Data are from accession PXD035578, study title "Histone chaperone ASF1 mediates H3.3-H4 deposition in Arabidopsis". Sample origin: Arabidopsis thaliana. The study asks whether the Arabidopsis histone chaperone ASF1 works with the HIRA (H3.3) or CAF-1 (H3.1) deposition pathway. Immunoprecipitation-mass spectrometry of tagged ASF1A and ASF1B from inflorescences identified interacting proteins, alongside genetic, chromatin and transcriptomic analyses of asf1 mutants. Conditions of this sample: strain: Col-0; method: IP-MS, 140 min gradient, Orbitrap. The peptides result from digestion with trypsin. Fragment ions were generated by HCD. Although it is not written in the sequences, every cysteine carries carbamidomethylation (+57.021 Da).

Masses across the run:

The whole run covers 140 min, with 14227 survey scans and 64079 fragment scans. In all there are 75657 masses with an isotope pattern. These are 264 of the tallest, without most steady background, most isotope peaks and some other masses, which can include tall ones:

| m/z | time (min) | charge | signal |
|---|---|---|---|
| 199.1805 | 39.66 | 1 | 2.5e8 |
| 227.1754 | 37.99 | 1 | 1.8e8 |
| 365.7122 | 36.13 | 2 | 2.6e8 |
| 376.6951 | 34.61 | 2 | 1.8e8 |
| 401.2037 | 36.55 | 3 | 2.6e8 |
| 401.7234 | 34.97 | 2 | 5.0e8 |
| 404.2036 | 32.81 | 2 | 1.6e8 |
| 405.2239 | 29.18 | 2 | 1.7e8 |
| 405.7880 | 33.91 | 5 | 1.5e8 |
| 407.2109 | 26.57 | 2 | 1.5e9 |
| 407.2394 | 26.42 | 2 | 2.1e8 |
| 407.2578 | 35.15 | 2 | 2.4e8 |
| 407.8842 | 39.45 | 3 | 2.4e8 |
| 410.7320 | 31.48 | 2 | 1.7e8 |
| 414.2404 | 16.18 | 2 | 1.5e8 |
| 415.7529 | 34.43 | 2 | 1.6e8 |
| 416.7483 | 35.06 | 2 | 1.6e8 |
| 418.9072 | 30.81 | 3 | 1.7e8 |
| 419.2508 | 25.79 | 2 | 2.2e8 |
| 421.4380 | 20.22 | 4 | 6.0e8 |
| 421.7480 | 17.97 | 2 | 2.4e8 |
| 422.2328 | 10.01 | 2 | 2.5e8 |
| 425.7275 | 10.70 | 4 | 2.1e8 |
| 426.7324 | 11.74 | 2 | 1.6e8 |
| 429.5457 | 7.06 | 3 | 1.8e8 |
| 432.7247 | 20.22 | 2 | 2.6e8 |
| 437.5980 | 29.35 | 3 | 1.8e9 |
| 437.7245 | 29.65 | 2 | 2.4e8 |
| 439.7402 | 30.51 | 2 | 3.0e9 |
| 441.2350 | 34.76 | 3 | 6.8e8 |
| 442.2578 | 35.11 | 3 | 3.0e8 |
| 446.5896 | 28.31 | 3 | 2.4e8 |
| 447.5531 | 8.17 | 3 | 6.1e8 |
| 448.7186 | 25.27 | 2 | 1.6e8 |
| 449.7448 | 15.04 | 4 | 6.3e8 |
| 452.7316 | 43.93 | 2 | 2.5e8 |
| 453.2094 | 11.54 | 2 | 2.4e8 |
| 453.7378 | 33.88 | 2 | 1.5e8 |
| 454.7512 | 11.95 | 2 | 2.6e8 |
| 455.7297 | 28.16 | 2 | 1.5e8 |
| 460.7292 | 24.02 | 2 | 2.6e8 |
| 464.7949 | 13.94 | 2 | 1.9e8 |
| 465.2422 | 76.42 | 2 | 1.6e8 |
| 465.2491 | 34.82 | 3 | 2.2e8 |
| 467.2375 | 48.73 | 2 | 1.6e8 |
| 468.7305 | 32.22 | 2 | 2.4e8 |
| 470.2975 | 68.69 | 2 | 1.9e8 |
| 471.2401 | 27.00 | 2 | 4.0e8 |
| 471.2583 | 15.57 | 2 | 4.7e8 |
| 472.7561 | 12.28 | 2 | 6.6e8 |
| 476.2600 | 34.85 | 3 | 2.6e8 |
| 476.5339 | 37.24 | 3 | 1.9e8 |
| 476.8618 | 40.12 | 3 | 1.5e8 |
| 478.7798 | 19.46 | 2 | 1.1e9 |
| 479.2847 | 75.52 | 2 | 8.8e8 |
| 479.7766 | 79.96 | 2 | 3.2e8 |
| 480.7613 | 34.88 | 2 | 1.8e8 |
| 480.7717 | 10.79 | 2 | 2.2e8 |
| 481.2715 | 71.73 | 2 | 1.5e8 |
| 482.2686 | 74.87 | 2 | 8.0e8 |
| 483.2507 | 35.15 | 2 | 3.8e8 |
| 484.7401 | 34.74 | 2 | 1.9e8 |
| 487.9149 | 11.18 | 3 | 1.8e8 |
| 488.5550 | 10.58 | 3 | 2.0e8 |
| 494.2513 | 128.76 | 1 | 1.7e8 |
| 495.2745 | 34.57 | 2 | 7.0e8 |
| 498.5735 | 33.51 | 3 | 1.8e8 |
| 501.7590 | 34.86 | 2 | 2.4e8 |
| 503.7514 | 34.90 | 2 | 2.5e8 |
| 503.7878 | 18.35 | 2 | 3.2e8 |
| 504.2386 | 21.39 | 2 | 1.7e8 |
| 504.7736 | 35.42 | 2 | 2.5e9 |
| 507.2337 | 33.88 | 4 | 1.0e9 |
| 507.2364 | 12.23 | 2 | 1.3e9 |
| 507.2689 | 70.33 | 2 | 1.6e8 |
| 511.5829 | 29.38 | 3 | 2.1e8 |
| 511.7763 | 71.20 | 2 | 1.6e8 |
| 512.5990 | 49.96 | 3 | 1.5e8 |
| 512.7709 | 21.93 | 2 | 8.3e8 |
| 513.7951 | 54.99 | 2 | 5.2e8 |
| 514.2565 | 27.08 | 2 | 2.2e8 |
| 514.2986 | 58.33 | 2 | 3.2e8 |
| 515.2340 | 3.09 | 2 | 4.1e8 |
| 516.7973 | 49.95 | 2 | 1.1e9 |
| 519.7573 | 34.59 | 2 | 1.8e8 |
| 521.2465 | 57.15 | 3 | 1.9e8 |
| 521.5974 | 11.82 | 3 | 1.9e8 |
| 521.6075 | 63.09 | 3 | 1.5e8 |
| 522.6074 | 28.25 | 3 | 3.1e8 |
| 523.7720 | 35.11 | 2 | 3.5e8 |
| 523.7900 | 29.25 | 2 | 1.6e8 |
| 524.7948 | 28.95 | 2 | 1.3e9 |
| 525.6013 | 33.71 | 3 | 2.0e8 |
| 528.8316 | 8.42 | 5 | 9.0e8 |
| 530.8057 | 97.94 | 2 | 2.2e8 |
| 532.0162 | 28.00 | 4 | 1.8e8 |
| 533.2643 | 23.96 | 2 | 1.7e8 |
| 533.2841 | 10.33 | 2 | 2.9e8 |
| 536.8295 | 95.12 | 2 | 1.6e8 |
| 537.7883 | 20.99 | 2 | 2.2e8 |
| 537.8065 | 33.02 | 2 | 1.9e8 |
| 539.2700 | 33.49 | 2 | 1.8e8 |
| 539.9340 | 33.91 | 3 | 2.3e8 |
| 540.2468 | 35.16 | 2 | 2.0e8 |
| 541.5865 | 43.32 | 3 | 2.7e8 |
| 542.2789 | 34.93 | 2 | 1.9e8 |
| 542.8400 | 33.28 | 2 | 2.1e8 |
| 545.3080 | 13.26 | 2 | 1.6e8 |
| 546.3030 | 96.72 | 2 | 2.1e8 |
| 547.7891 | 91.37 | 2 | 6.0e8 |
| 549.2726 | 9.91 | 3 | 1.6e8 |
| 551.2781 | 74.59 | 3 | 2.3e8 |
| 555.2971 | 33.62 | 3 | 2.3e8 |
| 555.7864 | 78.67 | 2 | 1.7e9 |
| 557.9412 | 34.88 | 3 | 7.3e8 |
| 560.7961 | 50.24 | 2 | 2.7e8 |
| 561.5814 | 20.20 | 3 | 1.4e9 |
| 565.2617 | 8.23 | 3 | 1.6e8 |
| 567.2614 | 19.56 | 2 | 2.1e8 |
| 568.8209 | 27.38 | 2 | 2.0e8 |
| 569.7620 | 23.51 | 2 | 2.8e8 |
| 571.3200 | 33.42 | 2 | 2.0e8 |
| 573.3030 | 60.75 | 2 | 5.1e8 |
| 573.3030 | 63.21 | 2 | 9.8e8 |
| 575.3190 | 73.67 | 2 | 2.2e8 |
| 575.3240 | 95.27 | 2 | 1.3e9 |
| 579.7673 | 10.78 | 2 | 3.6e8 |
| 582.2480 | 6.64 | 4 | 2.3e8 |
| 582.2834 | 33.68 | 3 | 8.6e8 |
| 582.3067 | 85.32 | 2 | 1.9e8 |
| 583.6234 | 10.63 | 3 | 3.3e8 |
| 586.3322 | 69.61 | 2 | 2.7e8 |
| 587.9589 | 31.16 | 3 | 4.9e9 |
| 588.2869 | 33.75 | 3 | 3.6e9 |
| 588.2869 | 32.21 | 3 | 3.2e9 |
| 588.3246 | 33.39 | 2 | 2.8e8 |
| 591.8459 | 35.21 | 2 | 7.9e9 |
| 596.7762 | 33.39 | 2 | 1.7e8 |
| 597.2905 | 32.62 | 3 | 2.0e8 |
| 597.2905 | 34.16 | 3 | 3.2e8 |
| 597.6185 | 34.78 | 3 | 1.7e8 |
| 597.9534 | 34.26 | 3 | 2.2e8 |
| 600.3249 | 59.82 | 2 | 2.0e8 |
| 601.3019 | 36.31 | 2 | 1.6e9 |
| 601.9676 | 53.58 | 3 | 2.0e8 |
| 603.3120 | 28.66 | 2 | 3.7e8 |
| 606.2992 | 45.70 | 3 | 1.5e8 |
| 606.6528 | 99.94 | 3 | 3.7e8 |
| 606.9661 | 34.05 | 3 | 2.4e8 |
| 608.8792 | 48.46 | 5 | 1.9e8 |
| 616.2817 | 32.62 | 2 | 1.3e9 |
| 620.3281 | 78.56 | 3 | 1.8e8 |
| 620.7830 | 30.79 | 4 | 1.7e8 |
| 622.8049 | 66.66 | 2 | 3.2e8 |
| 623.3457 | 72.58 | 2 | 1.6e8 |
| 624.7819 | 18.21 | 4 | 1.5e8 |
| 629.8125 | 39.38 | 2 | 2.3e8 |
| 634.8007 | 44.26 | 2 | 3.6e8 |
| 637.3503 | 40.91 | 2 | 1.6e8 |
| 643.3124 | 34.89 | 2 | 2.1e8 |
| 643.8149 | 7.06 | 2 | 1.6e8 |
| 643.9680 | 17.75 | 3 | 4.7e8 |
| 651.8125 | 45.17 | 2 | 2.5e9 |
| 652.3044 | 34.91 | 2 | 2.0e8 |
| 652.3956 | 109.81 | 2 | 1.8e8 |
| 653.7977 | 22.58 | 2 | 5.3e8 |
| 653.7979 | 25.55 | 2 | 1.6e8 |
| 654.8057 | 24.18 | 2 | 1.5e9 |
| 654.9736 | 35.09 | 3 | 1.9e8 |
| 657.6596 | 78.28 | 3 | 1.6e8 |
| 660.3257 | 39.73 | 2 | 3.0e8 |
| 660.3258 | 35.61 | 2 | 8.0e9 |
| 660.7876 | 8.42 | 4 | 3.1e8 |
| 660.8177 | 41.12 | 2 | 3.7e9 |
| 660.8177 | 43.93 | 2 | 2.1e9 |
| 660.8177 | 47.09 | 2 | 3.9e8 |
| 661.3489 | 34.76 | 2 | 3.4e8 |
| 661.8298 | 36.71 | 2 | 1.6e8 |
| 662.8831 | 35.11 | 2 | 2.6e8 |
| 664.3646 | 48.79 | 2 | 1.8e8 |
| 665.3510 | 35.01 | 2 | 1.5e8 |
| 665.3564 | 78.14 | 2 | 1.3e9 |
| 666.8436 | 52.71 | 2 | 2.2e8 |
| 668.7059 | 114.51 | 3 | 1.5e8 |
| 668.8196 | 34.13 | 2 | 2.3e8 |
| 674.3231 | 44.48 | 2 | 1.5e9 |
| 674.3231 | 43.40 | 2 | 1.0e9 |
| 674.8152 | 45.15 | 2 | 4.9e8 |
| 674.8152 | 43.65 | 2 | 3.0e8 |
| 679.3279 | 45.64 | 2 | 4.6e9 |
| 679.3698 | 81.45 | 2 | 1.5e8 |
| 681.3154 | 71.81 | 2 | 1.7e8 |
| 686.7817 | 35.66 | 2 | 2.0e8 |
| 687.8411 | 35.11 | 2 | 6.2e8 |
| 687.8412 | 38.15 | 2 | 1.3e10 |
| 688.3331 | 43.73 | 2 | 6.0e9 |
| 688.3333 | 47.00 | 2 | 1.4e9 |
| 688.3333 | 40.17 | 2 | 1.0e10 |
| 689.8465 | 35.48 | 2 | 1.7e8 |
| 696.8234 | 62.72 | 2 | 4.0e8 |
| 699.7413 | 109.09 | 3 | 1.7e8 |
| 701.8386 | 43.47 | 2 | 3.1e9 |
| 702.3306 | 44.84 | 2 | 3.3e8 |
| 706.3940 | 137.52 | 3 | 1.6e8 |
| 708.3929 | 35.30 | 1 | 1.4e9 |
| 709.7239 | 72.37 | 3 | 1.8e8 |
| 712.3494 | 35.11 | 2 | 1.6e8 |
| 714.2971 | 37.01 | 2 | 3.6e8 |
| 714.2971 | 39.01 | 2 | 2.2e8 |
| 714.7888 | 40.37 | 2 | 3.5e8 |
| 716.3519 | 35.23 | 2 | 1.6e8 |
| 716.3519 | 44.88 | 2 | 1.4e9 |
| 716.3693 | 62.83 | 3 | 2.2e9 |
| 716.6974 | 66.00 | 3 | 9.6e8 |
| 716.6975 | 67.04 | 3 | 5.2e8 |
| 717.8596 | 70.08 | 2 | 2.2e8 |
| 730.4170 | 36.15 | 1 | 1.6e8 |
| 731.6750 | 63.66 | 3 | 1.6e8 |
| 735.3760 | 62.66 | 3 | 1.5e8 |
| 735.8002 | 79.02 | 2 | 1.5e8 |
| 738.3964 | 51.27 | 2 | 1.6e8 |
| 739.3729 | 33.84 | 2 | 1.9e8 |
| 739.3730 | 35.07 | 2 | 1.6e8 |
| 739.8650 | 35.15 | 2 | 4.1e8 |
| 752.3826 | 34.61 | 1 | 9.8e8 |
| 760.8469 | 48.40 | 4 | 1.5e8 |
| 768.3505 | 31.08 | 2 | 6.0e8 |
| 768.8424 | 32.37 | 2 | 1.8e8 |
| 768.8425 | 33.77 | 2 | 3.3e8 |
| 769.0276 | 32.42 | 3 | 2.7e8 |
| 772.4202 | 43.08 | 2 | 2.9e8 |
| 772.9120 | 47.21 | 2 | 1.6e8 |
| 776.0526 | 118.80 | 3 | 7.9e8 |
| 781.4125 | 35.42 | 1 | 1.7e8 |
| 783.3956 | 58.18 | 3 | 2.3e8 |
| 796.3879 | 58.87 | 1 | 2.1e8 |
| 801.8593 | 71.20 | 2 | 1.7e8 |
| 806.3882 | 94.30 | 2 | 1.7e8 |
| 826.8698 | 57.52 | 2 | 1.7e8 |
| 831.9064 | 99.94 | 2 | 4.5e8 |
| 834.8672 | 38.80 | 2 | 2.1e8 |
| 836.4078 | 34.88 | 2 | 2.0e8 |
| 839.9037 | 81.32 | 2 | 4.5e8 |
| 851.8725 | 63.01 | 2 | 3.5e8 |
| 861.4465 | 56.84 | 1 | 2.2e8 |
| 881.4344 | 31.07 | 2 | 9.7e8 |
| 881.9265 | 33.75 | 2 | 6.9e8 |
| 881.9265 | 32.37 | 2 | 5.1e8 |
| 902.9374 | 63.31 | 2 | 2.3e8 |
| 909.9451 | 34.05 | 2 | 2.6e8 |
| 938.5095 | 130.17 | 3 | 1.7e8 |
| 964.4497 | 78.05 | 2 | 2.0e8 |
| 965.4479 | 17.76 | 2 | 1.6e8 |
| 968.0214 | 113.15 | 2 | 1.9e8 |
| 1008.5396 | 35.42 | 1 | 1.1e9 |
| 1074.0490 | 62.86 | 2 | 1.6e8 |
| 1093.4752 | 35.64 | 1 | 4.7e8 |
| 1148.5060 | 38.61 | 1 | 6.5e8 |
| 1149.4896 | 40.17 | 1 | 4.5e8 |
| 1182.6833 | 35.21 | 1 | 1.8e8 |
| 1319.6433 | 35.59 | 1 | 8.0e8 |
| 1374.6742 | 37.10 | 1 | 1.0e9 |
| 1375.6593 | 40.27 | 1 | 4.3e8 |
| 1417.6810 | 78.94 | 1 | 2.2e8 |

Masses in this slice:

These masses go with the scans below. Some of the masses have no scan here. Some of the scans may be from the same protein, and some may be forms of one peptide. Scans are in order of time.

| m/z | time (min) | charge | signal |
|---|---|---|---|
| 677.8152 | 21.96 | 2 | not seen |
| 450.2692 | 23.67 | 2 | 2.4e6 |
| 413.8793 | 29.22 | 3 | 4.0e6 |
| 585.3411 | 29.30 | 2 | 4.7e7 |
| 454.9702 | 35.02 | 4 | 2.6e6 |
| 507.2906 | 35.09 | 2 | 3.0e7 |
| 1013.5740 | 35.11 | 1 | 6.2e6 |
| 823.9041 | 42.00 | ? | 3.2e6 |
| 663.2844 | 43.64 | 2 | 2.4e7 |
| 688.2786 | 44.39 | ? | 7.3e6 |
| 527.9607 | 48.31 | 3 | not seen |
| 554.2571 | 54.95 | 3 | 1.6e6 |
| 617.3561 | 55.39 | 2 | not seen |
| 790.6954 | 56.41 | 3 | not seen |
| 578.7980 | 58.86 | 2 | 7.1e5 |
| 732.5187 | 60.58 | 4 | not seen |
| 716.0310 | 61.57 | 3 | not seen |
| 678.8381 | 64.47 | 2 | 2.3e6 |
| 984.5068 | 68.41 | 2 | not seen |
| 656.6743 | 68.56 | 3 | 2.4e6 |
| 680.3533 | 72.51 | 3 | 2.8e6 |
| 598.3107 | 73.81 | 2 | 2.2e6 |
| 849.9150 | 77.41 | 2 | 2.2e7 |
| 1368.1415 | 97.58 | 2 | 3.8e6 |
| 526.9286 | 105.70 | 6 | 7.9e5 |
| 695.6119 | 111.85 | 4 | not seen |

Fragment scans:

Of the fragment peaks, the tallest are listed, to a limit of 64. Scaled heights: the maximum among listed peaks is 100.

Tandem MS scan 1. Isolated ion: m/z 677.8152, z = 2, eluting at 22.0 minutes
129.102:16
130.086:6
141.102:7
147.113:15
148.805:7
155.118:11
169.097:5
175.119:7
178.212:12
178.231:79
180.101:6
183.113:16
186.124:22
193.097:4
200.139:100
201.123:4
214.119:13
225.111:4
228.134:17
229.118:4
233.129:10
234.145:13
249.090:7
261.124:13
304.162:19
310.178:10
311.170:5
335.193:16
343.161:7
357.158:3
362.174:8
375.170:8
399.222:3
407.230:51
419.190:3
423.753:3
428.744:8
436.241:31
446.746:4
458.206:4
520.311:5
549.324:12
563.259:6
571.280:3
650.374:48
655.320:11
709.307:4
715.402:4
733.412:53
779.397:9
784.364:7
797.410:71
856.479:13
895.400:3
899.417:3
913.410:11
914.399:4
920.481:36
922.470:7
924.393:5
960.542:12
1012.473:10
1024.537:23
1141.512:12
Assignments: 186.12 -> a2, 304.16 -> y2, 214.12 -> b2, 1141.51 -> y9, 913.41 -> y7, 655.32 -> y5, 1012.47 -> y8, 784.36 -> y6, 175.12 -> y1, 343.16 -> b3, 895.40 -> y7-H2O, 571.28 -> b5, 419.19 -> y3
Best hit: NVEVEEHVDER (prob. 90%)

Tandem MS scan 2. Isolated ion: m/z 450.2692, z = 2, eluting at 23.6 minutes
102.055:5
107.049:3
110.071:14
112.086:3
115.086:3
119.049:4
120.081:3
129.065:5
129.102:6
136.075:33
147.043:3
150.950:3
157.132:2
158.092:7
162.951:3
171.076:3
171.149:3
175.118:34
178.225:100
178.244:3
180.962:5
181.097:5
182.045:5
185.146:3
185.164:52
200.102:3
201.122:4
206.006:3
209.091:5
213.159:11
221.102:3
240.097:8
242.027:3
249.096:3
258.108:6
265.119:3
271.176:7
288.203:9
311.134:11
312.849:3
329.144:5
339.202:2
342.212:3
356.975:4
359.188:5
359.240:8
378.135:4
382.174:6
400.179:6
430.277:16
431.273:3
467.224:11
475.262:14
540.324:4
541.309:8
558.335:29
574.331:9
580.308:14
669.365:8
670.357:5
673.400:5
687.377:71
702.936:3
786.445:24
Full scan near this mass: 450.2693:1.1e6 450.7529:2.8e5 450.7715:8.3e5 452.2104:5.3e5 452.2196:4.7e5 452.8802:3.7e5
Assignments: 687.38 -> y6, 185.16 -> a2, 175.12 -> y1, 558.34 -> y5, 786.45 -> y7, 430.28 -> y4, 311.13 -> int. EQA-H2O, 213.16 -> b2, 288.20 -> y2, 669.37 -> y6-H2O, 240.10 -> int. EQ-H2O, 359.24 -> y3, 541.31 -> y5-NH3, 158.09 -> y1-NH3, 271.18 -> y2-NH3, 258.11 -> int. EQ, 400.18 -> int. EQAA, 329.14 -> int. EQA, 102.06 -> imm(E), 670.36 -> y6-NH3, 112.09 -> imm(R-NH3), 342.21 -> y3-NH3, 200.10 -> int. QA
Best hit: IVEQAAIR (prob. 99%)

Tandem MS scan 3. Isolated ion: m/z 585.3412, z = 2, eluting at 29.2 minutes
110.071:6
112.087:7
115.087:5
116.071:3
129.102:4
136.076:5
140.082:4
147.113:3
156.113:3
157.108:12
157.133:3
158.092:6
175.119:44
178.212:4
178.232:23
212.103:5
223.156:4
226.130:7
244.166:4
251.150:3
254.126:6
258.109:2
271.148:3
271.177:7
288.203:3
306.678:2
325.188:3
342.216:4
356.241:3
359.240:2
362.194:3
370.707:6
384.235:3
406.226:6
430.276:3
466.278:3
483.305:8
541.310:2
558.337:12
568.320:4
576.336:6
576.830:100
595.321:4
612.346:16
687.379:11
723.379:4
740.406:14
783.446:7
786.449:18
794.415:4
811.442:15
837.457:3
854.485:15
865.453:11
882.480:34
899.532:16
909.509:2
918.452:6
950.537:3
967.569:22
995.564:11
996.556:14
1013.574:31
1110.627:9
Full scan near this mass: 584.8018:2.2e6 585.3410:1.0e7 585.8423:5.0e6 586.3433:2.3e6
Relative to scan 2, this peptide measures about 270.14 Da heavier. Recurring here: scan 2's y1, y2, y3, y4, y5, y6 and y7. Moved by the same mass: that scan's b2 to 483.31 (b4 here).
Assignments: 576.83 -> precursor-NH3^2+, 175.12 -> y1, 882.48 -> b8, 1013.57 -> y9, 967.57 -> a9, 786.45 -> y7, 899.53 -> y8, 612.35 -> b5, 811.44 -> b7, 854.49 -> a8, 740.41 -> b6, 996.56 -> y9-NH3, 558.34 -> y5, 157.11 -> y1-H2O, 687.38 -> y6, 865.45 -> b8-NH3, 995.56 -> b9, 483.31 -> b4, 112.09 -> imm(R-NH3), 271.18 -> y2-NH3, 783.45 -> a7, 254.13 -> b2-NH3, 158.09 -> y1-NH3, 370.71 -> b6^2+, 576.34 -> precursor-H2O^2+, 406.23 -> b7^2+, 794.42 -> b7-NH3, 723.38 -> b6-NH3, 342.22 -> y3-NH3, 595.32 -> b5-NH3, 356.24 -> a3, 384.24 -> b3, 288.20 -> y2, 271.15 -> b2, 430.28 -> y4, 362.19 -> b6-NH3^2+, 466.28 -> b4-NH3, 359.24 -> y3, 258.11 -> int. EQ, 306.68 -> b5^2+, 541.31 -> y5-NH3
Best hit: RNIVEQAAIR (prob. 99%)

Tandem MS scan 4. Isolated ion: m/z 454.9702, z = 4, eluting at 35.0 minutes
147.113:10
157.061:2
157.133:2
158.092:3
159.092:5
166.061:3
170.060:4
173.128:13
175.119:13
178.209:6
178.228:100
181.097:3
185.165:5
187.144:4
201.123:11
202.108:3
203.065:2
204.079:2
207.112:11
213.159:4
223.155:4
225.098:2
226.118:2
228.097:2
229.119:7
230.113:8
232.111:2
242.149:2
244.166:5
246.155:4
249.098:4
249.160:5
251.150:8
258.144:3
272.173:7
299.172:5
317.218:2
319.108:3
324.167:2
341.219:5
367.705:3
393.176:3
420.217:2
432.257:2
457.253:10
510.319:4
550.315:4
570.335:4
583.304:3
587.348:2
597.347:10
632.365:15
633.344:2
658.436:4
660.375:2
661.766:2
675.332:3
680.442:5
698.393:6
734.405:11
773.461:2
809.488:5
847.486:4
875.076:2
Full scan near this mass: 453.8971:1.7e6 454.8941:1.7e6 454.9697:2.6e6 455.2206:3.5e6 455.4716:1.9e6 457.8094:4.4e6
Assignments: 175.12 -> y1, 734.41 -> y6, 597.35 -> y5, 230.11 -> b2, 299.17 -> y5^2+, 510.32 -> y4, 847.49 -> y7, 367.71 -> y6^2+, 393.18 -> b3, 583.30 -> y10^2+, 158.09 -> y1-NH3
Best hit: TQYCVSCAIHSHVVR (prob. 99%)

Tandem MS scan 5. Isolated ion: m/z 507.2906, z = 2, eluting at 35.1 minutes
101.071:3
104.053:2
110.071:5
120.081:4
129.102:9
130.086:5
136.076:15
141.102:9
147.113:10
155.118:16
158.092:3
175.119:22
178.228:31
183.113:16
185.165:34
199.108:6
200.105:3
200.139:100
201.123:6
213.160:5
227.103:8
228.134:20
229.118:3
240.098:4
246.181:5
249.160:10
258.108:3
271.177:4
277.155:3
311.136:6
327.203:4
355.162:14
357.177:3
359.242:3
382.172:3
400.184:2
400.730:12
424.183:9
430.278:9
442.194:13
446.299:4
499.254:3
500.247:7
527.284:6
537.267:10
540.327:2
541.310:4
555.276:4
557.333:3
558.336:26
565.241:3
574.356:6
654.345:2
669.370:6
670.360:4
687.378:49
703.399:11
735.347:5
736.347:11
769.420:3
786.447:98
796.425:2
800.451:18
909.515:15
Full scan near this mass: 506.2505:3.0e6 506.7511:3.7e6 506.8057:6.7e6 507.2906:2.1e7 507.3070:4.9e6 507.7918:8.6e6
Compared with scan 2, the neutral mass is about 114.04 Da heavier. Recurring here: that scan's y1, y3, y4, y5, y6 and y7. Shifted by that mass: scan 2's b2 to 327.20 (b3 here).
Assignments: 200.14 -> a2, 786.45 -> y7, 687.38 -> y6, 558.34 -> y5, 175.12 -> y1, 228.13 -> b2, 430.28 -> y4, 669.37 -> y6-H2O, 201.12 -> int. VE-CO, 327.20 -> b3, 541.31 -> y5-NH3, 271.18 -> y2-NH3, 240.10 -> int. EQ-H2O, 359.24 -> y3, 357.18 -> int. VEQ, 229.12 -> int. VE, 200.11 -> int. QA, 258.11 -> int. EQ, 101.07 -> imm(Q), 158.09 -> y1-NH3, 769.42 -> y7-NH3, 400.18 -> int. EQAA
Best hit: NIVEQAAIR (prob. 99%)
Further peaks fit a co-eluting peptide: VIPEQSIVK, 2+, precursor 506.81. Ions: 147.11 -> y1, 213.16 -> b2, 246.18 -> y2, 446.30 -> y4, 574.36 -> y5, 654.35 -> b6, 703.40 -> y6, 800.45 -> y7

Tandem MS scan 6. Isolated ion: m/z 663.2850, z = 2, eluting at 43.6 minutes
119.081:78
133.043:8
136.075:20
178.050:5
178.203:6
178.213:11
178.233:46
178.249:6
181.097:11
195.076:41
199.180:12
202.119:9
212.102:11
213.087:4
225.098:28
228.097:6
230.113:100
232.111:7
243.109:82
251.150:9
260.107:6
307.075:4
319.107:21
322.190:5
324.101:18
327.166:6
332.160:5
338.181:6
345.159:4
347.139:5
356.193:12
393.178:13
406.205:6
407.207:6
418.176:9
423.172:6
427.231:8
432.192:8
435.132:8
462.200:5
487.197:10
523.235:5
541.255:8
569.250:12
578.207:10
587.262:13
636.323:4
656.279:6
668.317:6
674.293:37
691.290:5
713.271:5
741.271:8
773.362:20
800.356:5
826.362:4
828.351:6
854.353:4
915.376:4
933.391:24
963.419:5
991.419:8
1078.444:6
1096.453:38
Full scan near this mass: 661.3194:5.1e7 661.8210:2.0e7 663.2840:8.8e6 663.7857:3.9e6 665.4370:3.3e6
Against scan 4, the neutral mass is about 491.30 Da lighter. The peaks in common include that scan's b2 and b3. Moved by the same mass: scan 4's y6 to 243.11 (y2 here), y7 to 356.19 (y3 here).
Assignments: 230.11 -> b2, 243.11 -> y2, 1096.45 -> y9, 674.29 -> y6, 225.10 -> y2-H2O, 933.39 -> y8, 319.11 -> int. SCA, 136.08 -> imm(Y), 773.36 -> y7, 324.10 -> int. YC, 587.26 -> y5, 393.18 -> b3, 569.25 -> y5-H2O, 356.19 -> y3, 212.10 -> b2-H2O, 202.12 -> a2, 418.18 -> int. VSCA, 251.15 -> int. IH, 427.23 -> y4, 133.04 -> imm(C(cam)), 432.19 -> int. SCAI, 232.11 -> int. CV-CO, 423.17 -> int. YCV, 260.11 -> int. CV, 1078.44 -> y9-H2O, 338.18 -> y3-H2O, 656.28 -> y6-H2O, 347.14 -> int. CVS, 322.19 -> int. AIH, 213.09 -> b2-NH3, 915.38 -> y8-H2O, 345.16 -> int. CAI
Best hit: TQYCVSCAIHS (prob. 99%)

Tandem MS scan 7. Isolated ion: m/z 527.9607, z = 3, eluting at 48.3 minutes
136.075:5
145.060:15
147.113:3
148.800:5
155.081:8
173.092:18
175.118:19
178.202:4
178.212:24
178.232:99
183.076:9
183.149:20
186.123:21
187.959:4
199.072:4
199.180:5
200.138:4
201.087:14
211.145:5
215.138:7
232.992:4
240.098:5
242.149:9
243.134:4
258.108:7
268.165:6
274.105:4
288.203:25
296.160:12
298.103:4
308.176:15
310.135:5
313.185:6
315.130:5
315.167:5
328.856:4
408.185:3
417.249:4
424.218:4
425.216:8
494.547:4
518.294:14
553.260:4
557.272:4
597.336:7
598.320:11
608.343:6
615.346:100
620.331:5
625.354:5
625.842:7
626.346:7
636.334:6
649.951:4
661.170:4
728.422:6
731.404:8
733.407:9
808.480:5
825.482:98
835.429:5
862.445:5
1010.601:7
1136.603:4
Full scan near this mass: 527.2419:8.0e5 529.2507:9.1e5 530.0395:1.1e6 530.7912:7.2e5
Assignments: nothing assigned
Best hit: no confident match
A peptide near this m/z would explain some peaks: EALQEGKPIPTELR, 3+, precursor 527.63. Ions: 175.12 -> y1, 201.09 -> b2, 288.20 -> y2, 417.25 -> y3, 518.29 -> y4, 615.35 -> y5, 825.48 -> y7, 1010.60 -> y9

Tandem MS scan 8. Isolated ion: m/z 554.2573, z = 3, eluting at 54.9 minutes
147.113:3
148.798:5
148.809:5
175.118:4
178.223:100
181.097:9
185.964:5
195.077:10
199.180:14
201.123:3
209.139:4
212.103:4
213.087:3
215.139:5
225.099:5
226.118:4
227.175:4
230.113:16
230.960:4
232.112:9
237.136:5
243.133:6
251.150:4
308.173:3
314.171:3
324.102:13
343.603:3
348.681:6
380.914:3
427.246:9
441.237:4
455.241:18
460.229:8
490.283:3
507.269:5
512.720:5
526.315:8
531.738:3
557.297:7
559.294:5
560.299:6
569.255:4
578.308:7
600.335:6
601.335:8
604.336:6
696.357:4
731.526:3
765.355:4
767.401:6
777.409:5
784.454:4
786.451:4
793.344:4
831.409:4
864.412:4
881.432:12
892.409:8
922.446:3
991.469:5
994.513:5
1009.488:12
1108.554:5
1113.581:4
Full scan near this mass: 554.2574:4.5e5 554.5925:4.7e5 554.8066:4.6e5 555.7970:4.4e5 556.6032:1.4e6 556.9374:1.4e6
Against scan 4, this peptide measures about 156.10 Da lighter. Recurring here: that scan's b2. Moved by the same mass: that scan's y5 to 441.24 (y4 here), y6 to 578.31 (y5 here).
Assignments: 230.11 -> b2, 1009.49 -> y9, 578.31 -> y5, 560.30 -> y5-H2O, 1108.55 -> y10, 991.47 -> y9-H2O, 212.10 -> b2-H2O, 441.24 -> y4, 922.45 -> y8, 213.09 -> b2-NH3
Best hit: TQYCVSCAIHSHVV (prob. 90%)

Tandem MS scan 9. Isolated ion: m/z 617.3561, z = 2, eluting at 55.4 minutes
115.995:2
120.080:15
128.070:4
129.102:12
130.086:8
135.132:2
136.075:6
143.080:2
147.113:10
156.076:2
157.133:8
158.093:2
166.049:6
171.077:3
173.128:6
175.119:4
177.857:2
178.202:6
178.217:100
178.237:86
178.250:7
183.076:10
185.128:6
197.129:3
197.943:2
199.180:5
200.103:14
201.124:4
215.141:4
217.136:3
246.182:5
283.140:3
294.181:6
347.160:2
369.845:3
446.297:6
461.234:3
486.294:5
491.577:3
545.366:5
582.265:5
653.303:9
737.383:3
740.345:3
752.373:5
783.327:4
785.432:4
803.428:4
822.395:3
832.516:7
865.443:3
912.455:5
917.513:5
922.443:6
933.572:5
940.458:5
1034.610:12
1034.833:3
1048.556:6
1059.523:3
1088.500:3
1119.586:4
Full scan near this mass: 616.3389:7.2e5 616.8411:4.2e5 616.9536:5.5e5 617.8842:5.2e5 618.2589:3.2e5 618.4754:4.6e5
Assignments: 200.10 -> b2, 1034.61 -> y10, 129.10 -> y1-H2O, 147.11 -> y1, 183.08 -> b2-NH3, 130.09 -> y1-NH3, 832.52 -> y8, 446.30 -> y4, 933.57 -> y9, 246.18 -> y2, 545.37 -> y5, 283.14 -> b3-H2O
Best hit: AQTTSTVVSLVK (prob. 99%)

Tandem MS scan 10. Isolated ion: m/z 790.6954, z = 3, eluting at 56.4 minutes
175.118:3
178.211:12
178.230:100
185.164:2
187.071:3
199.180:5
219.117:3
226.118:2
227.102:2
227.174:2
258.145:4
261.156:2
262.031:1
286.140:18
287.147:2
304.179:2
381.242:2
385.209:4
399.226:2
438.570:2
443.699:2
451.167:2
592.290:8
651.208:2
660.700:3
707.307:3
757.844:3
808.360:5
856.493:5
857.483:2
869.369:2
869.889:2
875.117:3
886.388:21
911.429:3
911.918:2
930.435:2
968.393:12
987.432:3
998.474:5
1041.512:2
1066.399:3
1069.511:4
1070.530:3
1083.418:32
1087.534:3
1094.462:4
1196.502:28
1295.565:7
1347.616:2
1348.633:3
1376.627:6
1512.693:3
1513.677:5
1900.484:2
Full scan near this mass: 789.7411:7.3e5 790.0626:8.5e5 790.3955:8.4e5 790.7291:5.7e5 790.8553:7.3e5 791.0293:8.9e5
Assignments: 886.39 -> y7, 1069.51 -> b10, 175.12 -> y1, 987.43 -> y8, 443.70 -> y7^2+, 1041.51 -> a10
Best hit: KIVENPSDEGPESTPGSYCFR isolated at M+1 (prob. 60%)

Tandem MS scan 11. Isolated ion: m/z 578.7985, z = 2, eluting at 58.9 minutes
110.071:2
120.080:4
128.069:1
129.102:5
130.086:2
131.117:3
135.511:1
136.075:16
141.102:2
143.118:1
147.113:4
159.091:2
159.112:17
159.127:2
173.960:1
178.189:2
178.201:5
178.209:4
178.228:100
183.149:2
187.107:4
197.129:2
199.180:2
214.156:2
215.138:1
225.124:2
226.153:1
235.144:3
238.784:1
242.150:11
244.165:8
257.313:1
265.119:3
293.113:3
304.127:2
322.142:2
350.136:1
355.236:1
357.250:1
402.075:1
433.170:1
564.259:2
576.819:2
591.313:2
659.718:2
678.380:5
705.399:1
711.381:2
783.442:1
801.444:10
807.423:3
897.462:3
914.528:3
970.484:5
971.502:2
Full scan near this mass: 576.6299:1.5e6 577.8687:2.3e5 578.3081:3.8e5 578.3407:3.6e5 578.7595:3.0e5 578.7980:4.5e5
Assignments: 159.11 -> a2, 136.08 -> imm(Y), 244.17 -> y2, 678.38 -> y6, 970.48 -> y8, 129.10 -> y1-H2O, 147.11 -> y1, 187.11 -> b2, 807.42 -> y7, 130.09 -> y1-NH3, 322.14 -> int. GYT, 304.13 -> int. GYT-H2O, 226.15 -> y2-H2O, 350.14 -> int. YEG, 357.25 -> y3
Best hit: SVYEGYTLPK (prob. 90%)

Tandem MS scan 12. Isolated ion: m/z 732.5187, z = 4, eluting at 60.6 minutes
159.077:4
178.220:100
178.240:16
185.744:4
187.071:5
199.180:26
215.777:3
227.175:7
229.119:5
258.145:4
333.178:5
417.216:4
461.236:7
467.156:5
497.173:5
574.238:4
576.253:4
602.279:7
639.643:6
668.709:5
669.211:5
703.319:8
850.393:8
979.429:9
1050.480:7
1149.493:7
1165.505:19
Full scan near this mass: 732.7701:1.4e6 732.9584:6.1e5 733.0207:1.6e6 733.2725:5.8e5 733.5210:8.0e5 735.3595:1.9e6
Assignments: nothing assigned
Best hit: unassigned

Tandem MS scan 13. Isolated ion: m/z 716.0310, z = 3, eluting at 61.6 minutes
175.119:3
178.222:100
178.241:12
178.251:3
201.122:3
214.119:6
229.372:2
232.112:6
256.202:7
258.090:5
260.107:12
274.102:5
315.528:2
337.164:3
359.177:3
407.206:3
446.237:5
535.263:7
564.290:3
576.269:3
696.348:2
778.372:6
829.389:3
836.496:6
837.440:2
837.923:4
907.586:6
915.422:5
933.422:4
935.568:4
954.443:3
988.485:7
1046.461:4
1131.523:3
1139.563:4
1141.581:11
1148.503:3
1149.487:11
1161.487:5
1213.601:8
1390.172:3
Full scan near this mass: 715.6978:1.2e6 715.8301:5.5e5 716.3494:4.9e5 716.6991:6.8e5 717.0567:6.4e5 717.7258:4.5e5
Assignments: nothing assigned
Best hit: not identified

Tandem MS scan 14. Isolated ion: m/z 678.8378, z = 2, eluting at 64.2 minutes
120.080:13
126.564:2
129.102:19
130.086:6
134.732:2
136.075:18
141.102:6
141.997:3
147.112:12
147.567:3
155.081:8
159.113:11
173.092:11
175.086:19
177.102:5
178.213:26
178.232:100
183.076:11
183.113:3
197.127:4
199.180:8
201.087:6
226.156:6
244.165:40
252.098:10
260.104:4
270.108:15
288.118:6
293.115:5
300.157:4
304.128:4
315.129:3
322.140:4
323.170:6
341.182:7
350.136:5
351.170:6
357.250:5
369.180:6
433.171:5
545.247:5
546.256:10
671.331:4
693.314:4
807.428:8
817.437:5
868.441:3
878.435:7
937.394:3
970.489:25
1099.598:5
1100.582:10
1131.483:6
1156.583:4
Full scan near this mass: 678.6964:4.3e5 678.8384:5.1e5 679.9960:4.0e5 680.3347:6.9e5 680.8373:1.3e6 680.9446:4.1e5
Compared with scan 11, the neutral mass is about 200.08 Da heavier. Shared peaks include that scan's y1, y2, y3, y7 and y8.
Assignments: 244.17 -> y2, 970.49 -> y8, 129.10 -> y1-H2O, 136.08 -> imm(Y), 270.11 -> b3-H2O, 147.11 -> y1, 183.08 -> b2-H2O, 173.09 -> a2, 807.43 -> y7, 201.09 -> b2, 130.09 -> y1-NH3, 226.16 -> y2-H2O, 288.12 -> b3, 369.18 -> b4-H2O, 350.14 -> int. YEG, 357.25 -> y3, 304.13 -> int. GYT-H2O, 1156.58 -> y10, 322.14 -> int. GYT
Best hit: EASVYEGYTLPK (prob. 99%)

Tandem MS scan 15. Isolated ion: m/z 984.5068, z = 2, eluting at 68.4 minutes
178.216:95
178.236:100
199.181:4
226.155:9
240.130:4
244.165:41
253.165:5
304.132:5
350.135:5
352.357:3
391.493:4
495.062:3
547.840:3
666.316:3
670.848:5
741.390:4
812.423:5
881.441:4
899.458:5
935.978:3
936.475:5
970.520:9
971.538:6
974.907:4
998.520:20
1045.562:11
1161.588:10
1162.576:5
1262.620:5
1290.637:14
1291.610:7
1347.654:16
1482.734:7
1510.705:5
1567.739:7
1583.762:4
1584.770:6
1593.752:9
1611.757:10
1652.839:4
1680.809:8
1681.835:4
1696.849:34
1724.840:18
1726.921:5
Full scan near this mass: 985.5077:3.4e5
Against scan 14, this peptide measures about 611.34 Da heavier. The peaks in common include that scan's y2. Moved by the same mass: that scan's b2 to 812.42 (b7 here), b3 to 899.46 (b8 here).
Assignments: 244.17 -> y2, 1696.85 -> a15, 998.52 -> b9, 1724.84 -> b15, 1347.65 -> b12, 1290.64 -> b11, 1611.76 -> b14, 1161.59 -> b10, 226.16 -> y2-H2O, 1593.75 -> b14-H2O, 1680.81 -> y15-H2O, 1584.77 -> a14 iso1, 812.42 -> b7, 1510.71 -> b13, 253.17 -> b2-NH3, 899.46 -> b8, 350.14 -> int. YEG, 741.39 -> b6, 1583.76 -> a14, 881.44 -> b8-H2O
Best hit: IRDVQEASVYEGYTLPK (prob. 99%)

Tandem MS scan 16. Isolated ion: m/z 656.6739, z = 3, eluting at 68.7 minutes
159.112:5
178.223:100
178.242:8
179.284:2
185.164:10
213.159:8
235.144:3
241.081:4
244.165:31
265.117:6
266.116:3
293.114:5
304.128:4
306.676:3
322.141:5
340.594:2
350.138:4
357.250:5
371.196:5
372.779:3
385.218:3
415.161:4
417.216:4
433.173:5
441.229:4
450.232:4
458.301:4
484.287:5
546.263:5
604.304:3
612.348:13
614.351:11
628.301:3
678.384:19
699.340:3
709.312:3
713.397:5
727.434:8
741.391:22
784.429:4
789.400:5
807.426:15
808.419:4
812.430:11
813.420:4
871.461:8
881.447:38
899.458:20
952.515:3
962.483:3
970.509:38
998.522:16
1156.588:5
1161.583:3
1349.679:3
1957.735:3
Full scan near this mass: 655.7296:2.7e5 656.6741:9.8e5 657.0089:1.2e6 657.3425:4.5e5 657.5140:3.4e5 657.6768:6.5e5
The same neutral mass as scan 15, at another charge and at about the same time. The peaks in common include scan 15's b6, b7, b8, b9, b10 and y2.
Assignments: 881.45 -> b8-H2O, 244.17 -> y2, 741.39 -> b6, 899.46 -> b8, 678.38 -> y6, 998.52 -> b9, 807.43 -> y7, 612.35 -> b5, 812.43 -> b7, 871.46 -> a8, 265.12 -> int. YT, 371.20 -> b6^2+, 357.25 -> y3, 484.29 -> b4, 322.14 -> int. GYT, 293.11 -> int. YE, 1156.59 -> y10, 713.40 -> a6, 304.13 -> int. GYT-H2O, 458.30 -> y4, 450.23 -> b8^2+, 441.23 -> b8-H2O^2+, 784.43 -> a7, 1161.58 -> b10, 385.22 -> b3, 306.68 -> b5^2+
Best hit: IRDVQEASVYEGYTLPK (prob. 99%)

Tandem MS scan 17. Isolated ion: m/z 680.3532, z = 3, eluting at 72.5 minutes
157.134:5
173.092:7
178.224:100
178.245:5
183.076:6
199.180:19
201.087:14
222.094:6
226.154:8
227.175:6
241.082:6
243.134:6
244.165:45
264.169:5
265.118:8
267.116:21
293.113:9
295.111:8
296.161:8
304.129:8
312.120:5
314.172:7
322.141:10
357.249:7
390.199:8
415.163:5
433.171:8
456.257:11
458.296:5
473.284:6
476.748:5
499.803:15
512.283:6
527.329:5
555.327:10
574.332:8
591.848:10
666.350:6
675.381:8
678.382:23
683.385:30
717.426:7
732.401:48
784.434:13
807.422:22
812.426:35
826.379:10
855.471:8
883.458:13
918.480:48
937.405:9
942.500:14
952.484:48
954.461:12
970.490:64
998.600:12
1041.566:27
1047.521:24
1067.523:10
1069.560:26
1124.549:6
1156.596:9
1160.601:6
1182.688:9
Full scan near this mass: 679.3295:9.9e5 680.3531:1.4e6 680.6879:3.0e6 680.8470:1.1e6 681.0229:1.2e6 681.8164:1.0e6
Against scan 16, the neutral mass is about 71.04 Da heavier. The peaks in common include scan 16's y2, y3, y4, y6, y7 and y10. Shifted by that mass: that scan's b3 to 456.26 (b4 here), b4 to 555.33 (b5 here), b5 to 683.39 (b6 here), b6 to 812.43 (b7 here), b7 to 883.46 (b8 here).
Assignments: 970.49 -> b9, 952.48 -> b9-H2O, 244.17 -> y2, 812.43 -> b7, 683.39 -> b6, 1041.57 -> a10, 1069.56 -> b10, 678.38 -> y6, 807.42 -> y7, 942.50 -> a9, 784.43 -> a7, 883.46 -> b8, 456.26 -> b4, 555.33 -> b5, 322.14 -> int. GYT, 1156.60 -> y10, 304.13 -> int. GYT-H2O, 226.15 -> y2-H2O, 855.47 -> a8, 357.25 -> y3, 666.35 -> b6-NH3, 476.75 -> b9-H2O^2+, 458.30 -> y4, 527.33 -> a5, 157.13 -> a2
Best hit: AIRDVQEASVYEGYTLPK (prob. 99%)

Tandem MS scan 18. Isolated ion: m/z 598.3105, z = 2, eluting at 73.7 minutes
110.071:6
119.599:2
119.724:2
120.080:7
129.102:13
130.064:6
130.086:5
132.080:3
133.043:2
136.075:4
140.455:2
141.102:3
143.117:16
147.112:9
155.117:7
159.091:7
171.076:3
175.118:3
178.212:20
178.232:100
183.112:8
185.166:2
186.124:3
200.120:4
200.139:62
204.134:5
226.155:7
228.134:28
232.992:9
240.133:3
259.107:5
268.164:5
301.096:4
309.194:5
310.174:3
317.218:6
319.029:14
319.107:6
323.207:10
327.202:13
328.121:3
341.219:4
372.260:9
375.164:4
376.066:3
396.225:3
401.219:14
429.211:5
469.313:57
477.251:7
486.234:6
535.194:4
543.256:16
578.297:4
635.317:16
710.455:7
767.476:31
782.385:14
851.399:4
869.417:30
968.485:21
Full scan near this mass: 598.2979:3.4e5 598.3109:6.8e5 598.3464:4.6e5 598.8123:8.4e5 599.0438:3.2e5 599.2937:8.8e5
Assignments: 200.14 -> a2, 869.42 -> y8, 228.13 -> b2, 968.49 -> y9, 635.32 -> y6, 782.39 -> y7, 327.20 -> b3, 129.10 -> y1-H2O, 147.11 -> y1, 477.25 -> y4, 120.08 -> imm(F), 317.22 -> y3, 319.11 -> int. GTC, 204.13 -> y2, 130.09 -> y1-NH3, 309.19 -> b3-H2O, 578.30 -> y5, 851.40 -> y8-H2O, 301.10 -> int. GTC-H2O, 310.17 -> b3-NH3, 396.23 -> b4-H2O, 186.12 -> y2-H2O, 133.04 -> imm(C(cam))
Best hit: NLVSFGTCIGK (prob. 99%)

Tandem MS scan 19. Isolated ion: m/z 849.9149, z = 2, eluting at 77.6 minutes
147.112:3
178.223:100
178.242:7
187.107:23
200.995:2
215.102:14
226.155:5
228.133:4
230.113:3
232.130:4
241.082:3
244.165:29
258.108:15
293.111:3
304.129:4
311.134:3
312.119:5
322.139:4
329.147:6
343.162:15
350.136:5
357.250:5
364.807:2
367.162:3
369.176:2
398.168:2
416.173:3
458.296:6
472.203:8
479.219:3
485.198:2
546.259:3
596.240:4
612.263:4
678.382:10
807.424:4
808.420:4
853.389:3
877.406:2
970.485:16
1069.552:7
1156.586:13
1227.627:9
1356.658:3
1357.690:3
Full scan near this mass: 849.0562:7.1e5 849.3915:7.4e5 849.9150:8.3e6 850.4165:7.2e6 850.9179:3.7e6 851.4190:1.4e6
Compared with scan 16, the neutral mass is about 269.18 Da lighter. Recurring here: that scan's y2, y3, y4, y6, y7 and y10. Moved by the same mass: scan 16's b4 to 215.10 (b2 here), b5 to 343.16 (b3 here), b6 to 472.20 (b4 here).
Assignments: 244.17 -> y2, 187.11 -> a2, 970.49 -> y8, 343.16 -> b3, 258.11 -> int. QE, 215.10 -> b2, 1156.59 -> y10, 678.38 -> y6, 1227.63 -> y11, 472.20 -> b4, 1069.55 -> y9, 329.15 -> int. QEA, 458.30 -> y4, 226.16 -> y2-H2O, 357.25 -> y3, 350.14 -> int. YEG, 612.26 -> b6-H2O, 304.13 -> int. GYT-H2O, 808.42 -> y7 iso1, 322.14 -> int. GYT, 807.42 -> y7, 228.13 -> int. VQ, 1356.66 -> y12, 293.11 -> int. YE, 311.13 -> int. QEA-H2O, 147.11 -> y1, 230.11 -> int. QE-CO
Best hit: DVQEASVYEGYTLPK (prob. 99%)

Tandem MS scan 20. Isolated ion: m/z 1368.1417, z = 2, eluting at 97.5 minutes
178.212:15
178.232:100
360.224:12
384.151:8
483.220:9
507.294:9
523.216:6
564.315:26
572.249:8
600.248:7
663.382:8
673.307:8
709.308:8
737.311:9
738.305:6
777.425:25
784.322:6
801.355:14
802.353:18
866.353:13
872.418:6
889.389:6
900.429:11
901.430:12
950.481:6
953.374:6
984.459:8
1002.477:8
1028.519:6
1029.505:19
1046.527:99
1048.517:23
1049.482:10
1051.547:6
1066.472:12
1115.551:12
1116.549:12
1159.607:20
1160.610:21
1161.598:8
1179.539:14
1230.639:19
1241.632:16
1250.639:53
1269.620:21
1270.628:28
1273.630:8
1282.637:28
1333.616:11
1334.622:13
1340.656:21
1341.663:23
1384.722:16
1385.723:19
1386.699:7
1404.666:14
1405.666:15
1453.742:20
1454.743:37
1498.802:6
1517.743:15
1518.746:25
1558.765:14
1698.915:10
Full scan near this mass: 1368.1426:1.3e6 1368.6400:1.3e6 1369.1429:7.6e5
Assignments: nothing assigned
Best hit: none found

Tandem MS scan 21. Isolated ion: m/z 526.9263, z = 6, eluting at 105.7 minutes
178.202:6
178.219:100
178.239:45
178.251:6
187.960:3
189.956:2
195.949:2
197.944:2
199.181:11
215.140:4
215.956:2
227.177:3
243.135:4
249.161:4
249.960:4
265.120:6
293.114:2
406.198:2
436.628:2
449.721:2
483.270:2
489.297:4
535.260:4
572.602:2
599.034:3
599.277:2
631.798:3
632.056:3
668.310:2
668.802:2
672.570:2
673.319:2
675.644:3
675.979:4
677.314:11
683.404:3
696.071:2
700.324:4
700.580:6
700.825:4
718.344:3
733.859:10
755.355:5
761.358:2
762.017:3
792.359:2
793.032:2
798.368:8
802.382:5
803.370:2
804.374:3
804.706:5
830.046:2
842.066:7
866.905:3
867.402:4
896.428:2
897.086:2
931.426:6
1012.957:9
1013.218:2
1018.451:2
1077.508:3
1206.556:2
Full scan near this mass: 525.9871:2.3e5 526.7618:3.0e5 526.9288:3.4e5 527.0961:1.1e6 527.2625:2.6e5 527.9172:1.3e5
Assignments: nothing assigned
Best hit: none found

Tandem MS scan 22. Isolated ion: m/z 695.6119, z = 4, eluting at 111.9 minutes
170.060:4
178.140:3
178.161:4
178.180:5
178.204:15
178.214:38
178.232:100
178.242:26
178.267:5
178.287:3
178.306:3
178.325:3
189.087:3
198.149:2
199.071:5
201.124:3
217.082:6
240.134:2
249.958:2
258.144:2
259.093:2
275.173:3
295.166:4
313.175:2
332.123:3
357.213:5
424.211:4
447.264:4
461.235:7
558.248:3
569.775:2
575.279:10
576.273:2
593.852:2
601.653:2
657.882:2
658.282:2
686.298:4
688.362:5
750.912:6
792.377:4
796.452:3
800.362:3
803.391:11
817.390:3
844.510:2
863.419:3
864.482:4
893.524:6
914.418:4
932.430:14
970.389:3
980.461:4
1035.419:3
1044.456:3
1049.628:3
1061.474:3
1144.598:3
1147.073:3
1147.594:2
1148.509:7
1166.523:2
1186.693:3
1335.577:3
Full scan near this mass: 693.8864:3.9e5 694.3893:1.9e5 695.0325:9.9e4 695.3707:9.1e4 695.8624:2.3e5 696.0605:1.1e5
Assignments: 1148.51 -> y10-H2O, 750.91 -> b14^2+, 357.21 -> b3, 980.46 -> y8, 686.30 -> y6-H2O, 1049.63 -> b10, 817.39 -> y7, 1186.69 -> b11, 657.88 -> b12^2+, 1166.52 -> y10, 313.18 -> b6^2+, 593.85 -> b11^2+
Best hit: KLDPNGIVVLHQADIGEYLRGEDDL (prob. 90%)

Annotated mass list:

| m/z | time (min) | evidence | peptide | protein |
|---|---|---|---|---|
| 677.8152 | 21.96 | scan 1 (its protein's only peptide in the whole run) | NVEVEEHVDER | ASK20 (rests on one peptide) |
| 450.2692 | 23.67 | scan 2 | IVEQAAIR | RPS26A (or a close relative) |
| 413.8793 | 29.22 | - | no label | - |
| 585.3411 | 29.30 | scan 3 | RNIVEQAAIR | RPS26A (or a close relative) |
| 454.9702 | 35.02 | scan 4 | TQYCVSCAIHSHVVR | RPS26A (or a close relative) |
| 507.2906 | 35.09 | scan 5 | NIVEQAAIR | RPS26A (or a close relative) |
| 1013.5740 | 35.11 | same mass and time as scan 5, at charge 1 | NIVEQAAIR | RPS26A (or a close relative) |
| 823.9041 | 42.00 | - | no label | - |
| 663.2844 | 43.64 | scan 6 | TQYCVSCAIHS | RPS26A (or a close relative) |
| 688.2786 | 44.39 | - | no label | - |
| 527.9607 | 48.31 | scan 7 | no label | - |
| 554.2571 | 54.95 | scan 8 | TQYCVSCAIHSHVV | RPS26A (or a close relative) |
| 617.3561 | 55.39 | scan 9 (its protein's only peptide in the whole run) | AQTTSTVVSLVK | hypothetical protein (A0A7G2FCX3) (rests on one peptide) |
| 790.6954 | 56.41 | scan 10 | KIVENPSDEGPESTPGSYCFR isolated at M+1 (uncertain) | 60S ribosome subunit biogenesis protein NIP7 homolog (A0A178UZN8), if the peptide is right |
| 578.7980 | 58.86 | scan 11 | SVYEGYTLPK | RPS26A (or a close relative) |
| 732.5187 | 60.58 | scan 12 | no label | - |
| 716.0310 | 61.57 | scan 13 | no label | - |
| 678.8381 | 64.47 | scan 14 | EASVYEGYTLPK | RPS26A (or a close relative) |
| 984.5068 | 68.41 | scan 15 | IRDVQEASVYEGYTLPK | RPS26A (or a close relative) |
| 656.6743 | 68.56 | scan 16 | IRDVQEASVYEGYTLPK | RPS26A (or a close relative) |
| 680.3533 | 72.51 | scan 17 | AIRDVQEASVYEGYTLPK | RPS26A (or a close relative) |
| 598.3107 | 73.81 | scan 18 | NLVSFGTCIGK | 60S ribosome subunit biogenesis protein NIP7 homolog (A0A178UZN8) |
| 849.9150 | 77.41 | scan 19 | DVQEASVYEGYTLPK | RPS26A (or a close relative) |
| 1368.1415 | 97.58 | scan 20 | no label | - |
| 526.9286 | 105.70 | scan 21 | no label | - |
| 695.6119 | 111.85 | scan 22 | KLDPNGIVVLHQADIGEYLRGEDDL | 60S ribosome subunit biogenesis protein NIP7 homolog (A0A178UZN8) |

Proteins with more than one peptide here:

- Scans 2, 3, 4, 5, 6, 8, 11, 14, 15, 16, 17 and 19: 11 peptides of Small ribosomal subunit protein eS26y (RPS26A, P49206). These scans cover residues 42-66 and 71-85 of its 131 residues. Each could also come from a close relative.
- Scans 18 and 22: 2 peptides of 60S ribosome subunit biogenesis protein NIP7 homolog (AXX17_At4g18460, A0A178UZN8). These scans cover residues 70-80 and 163-187 of its 187 residues. Scan 10 may belong here too.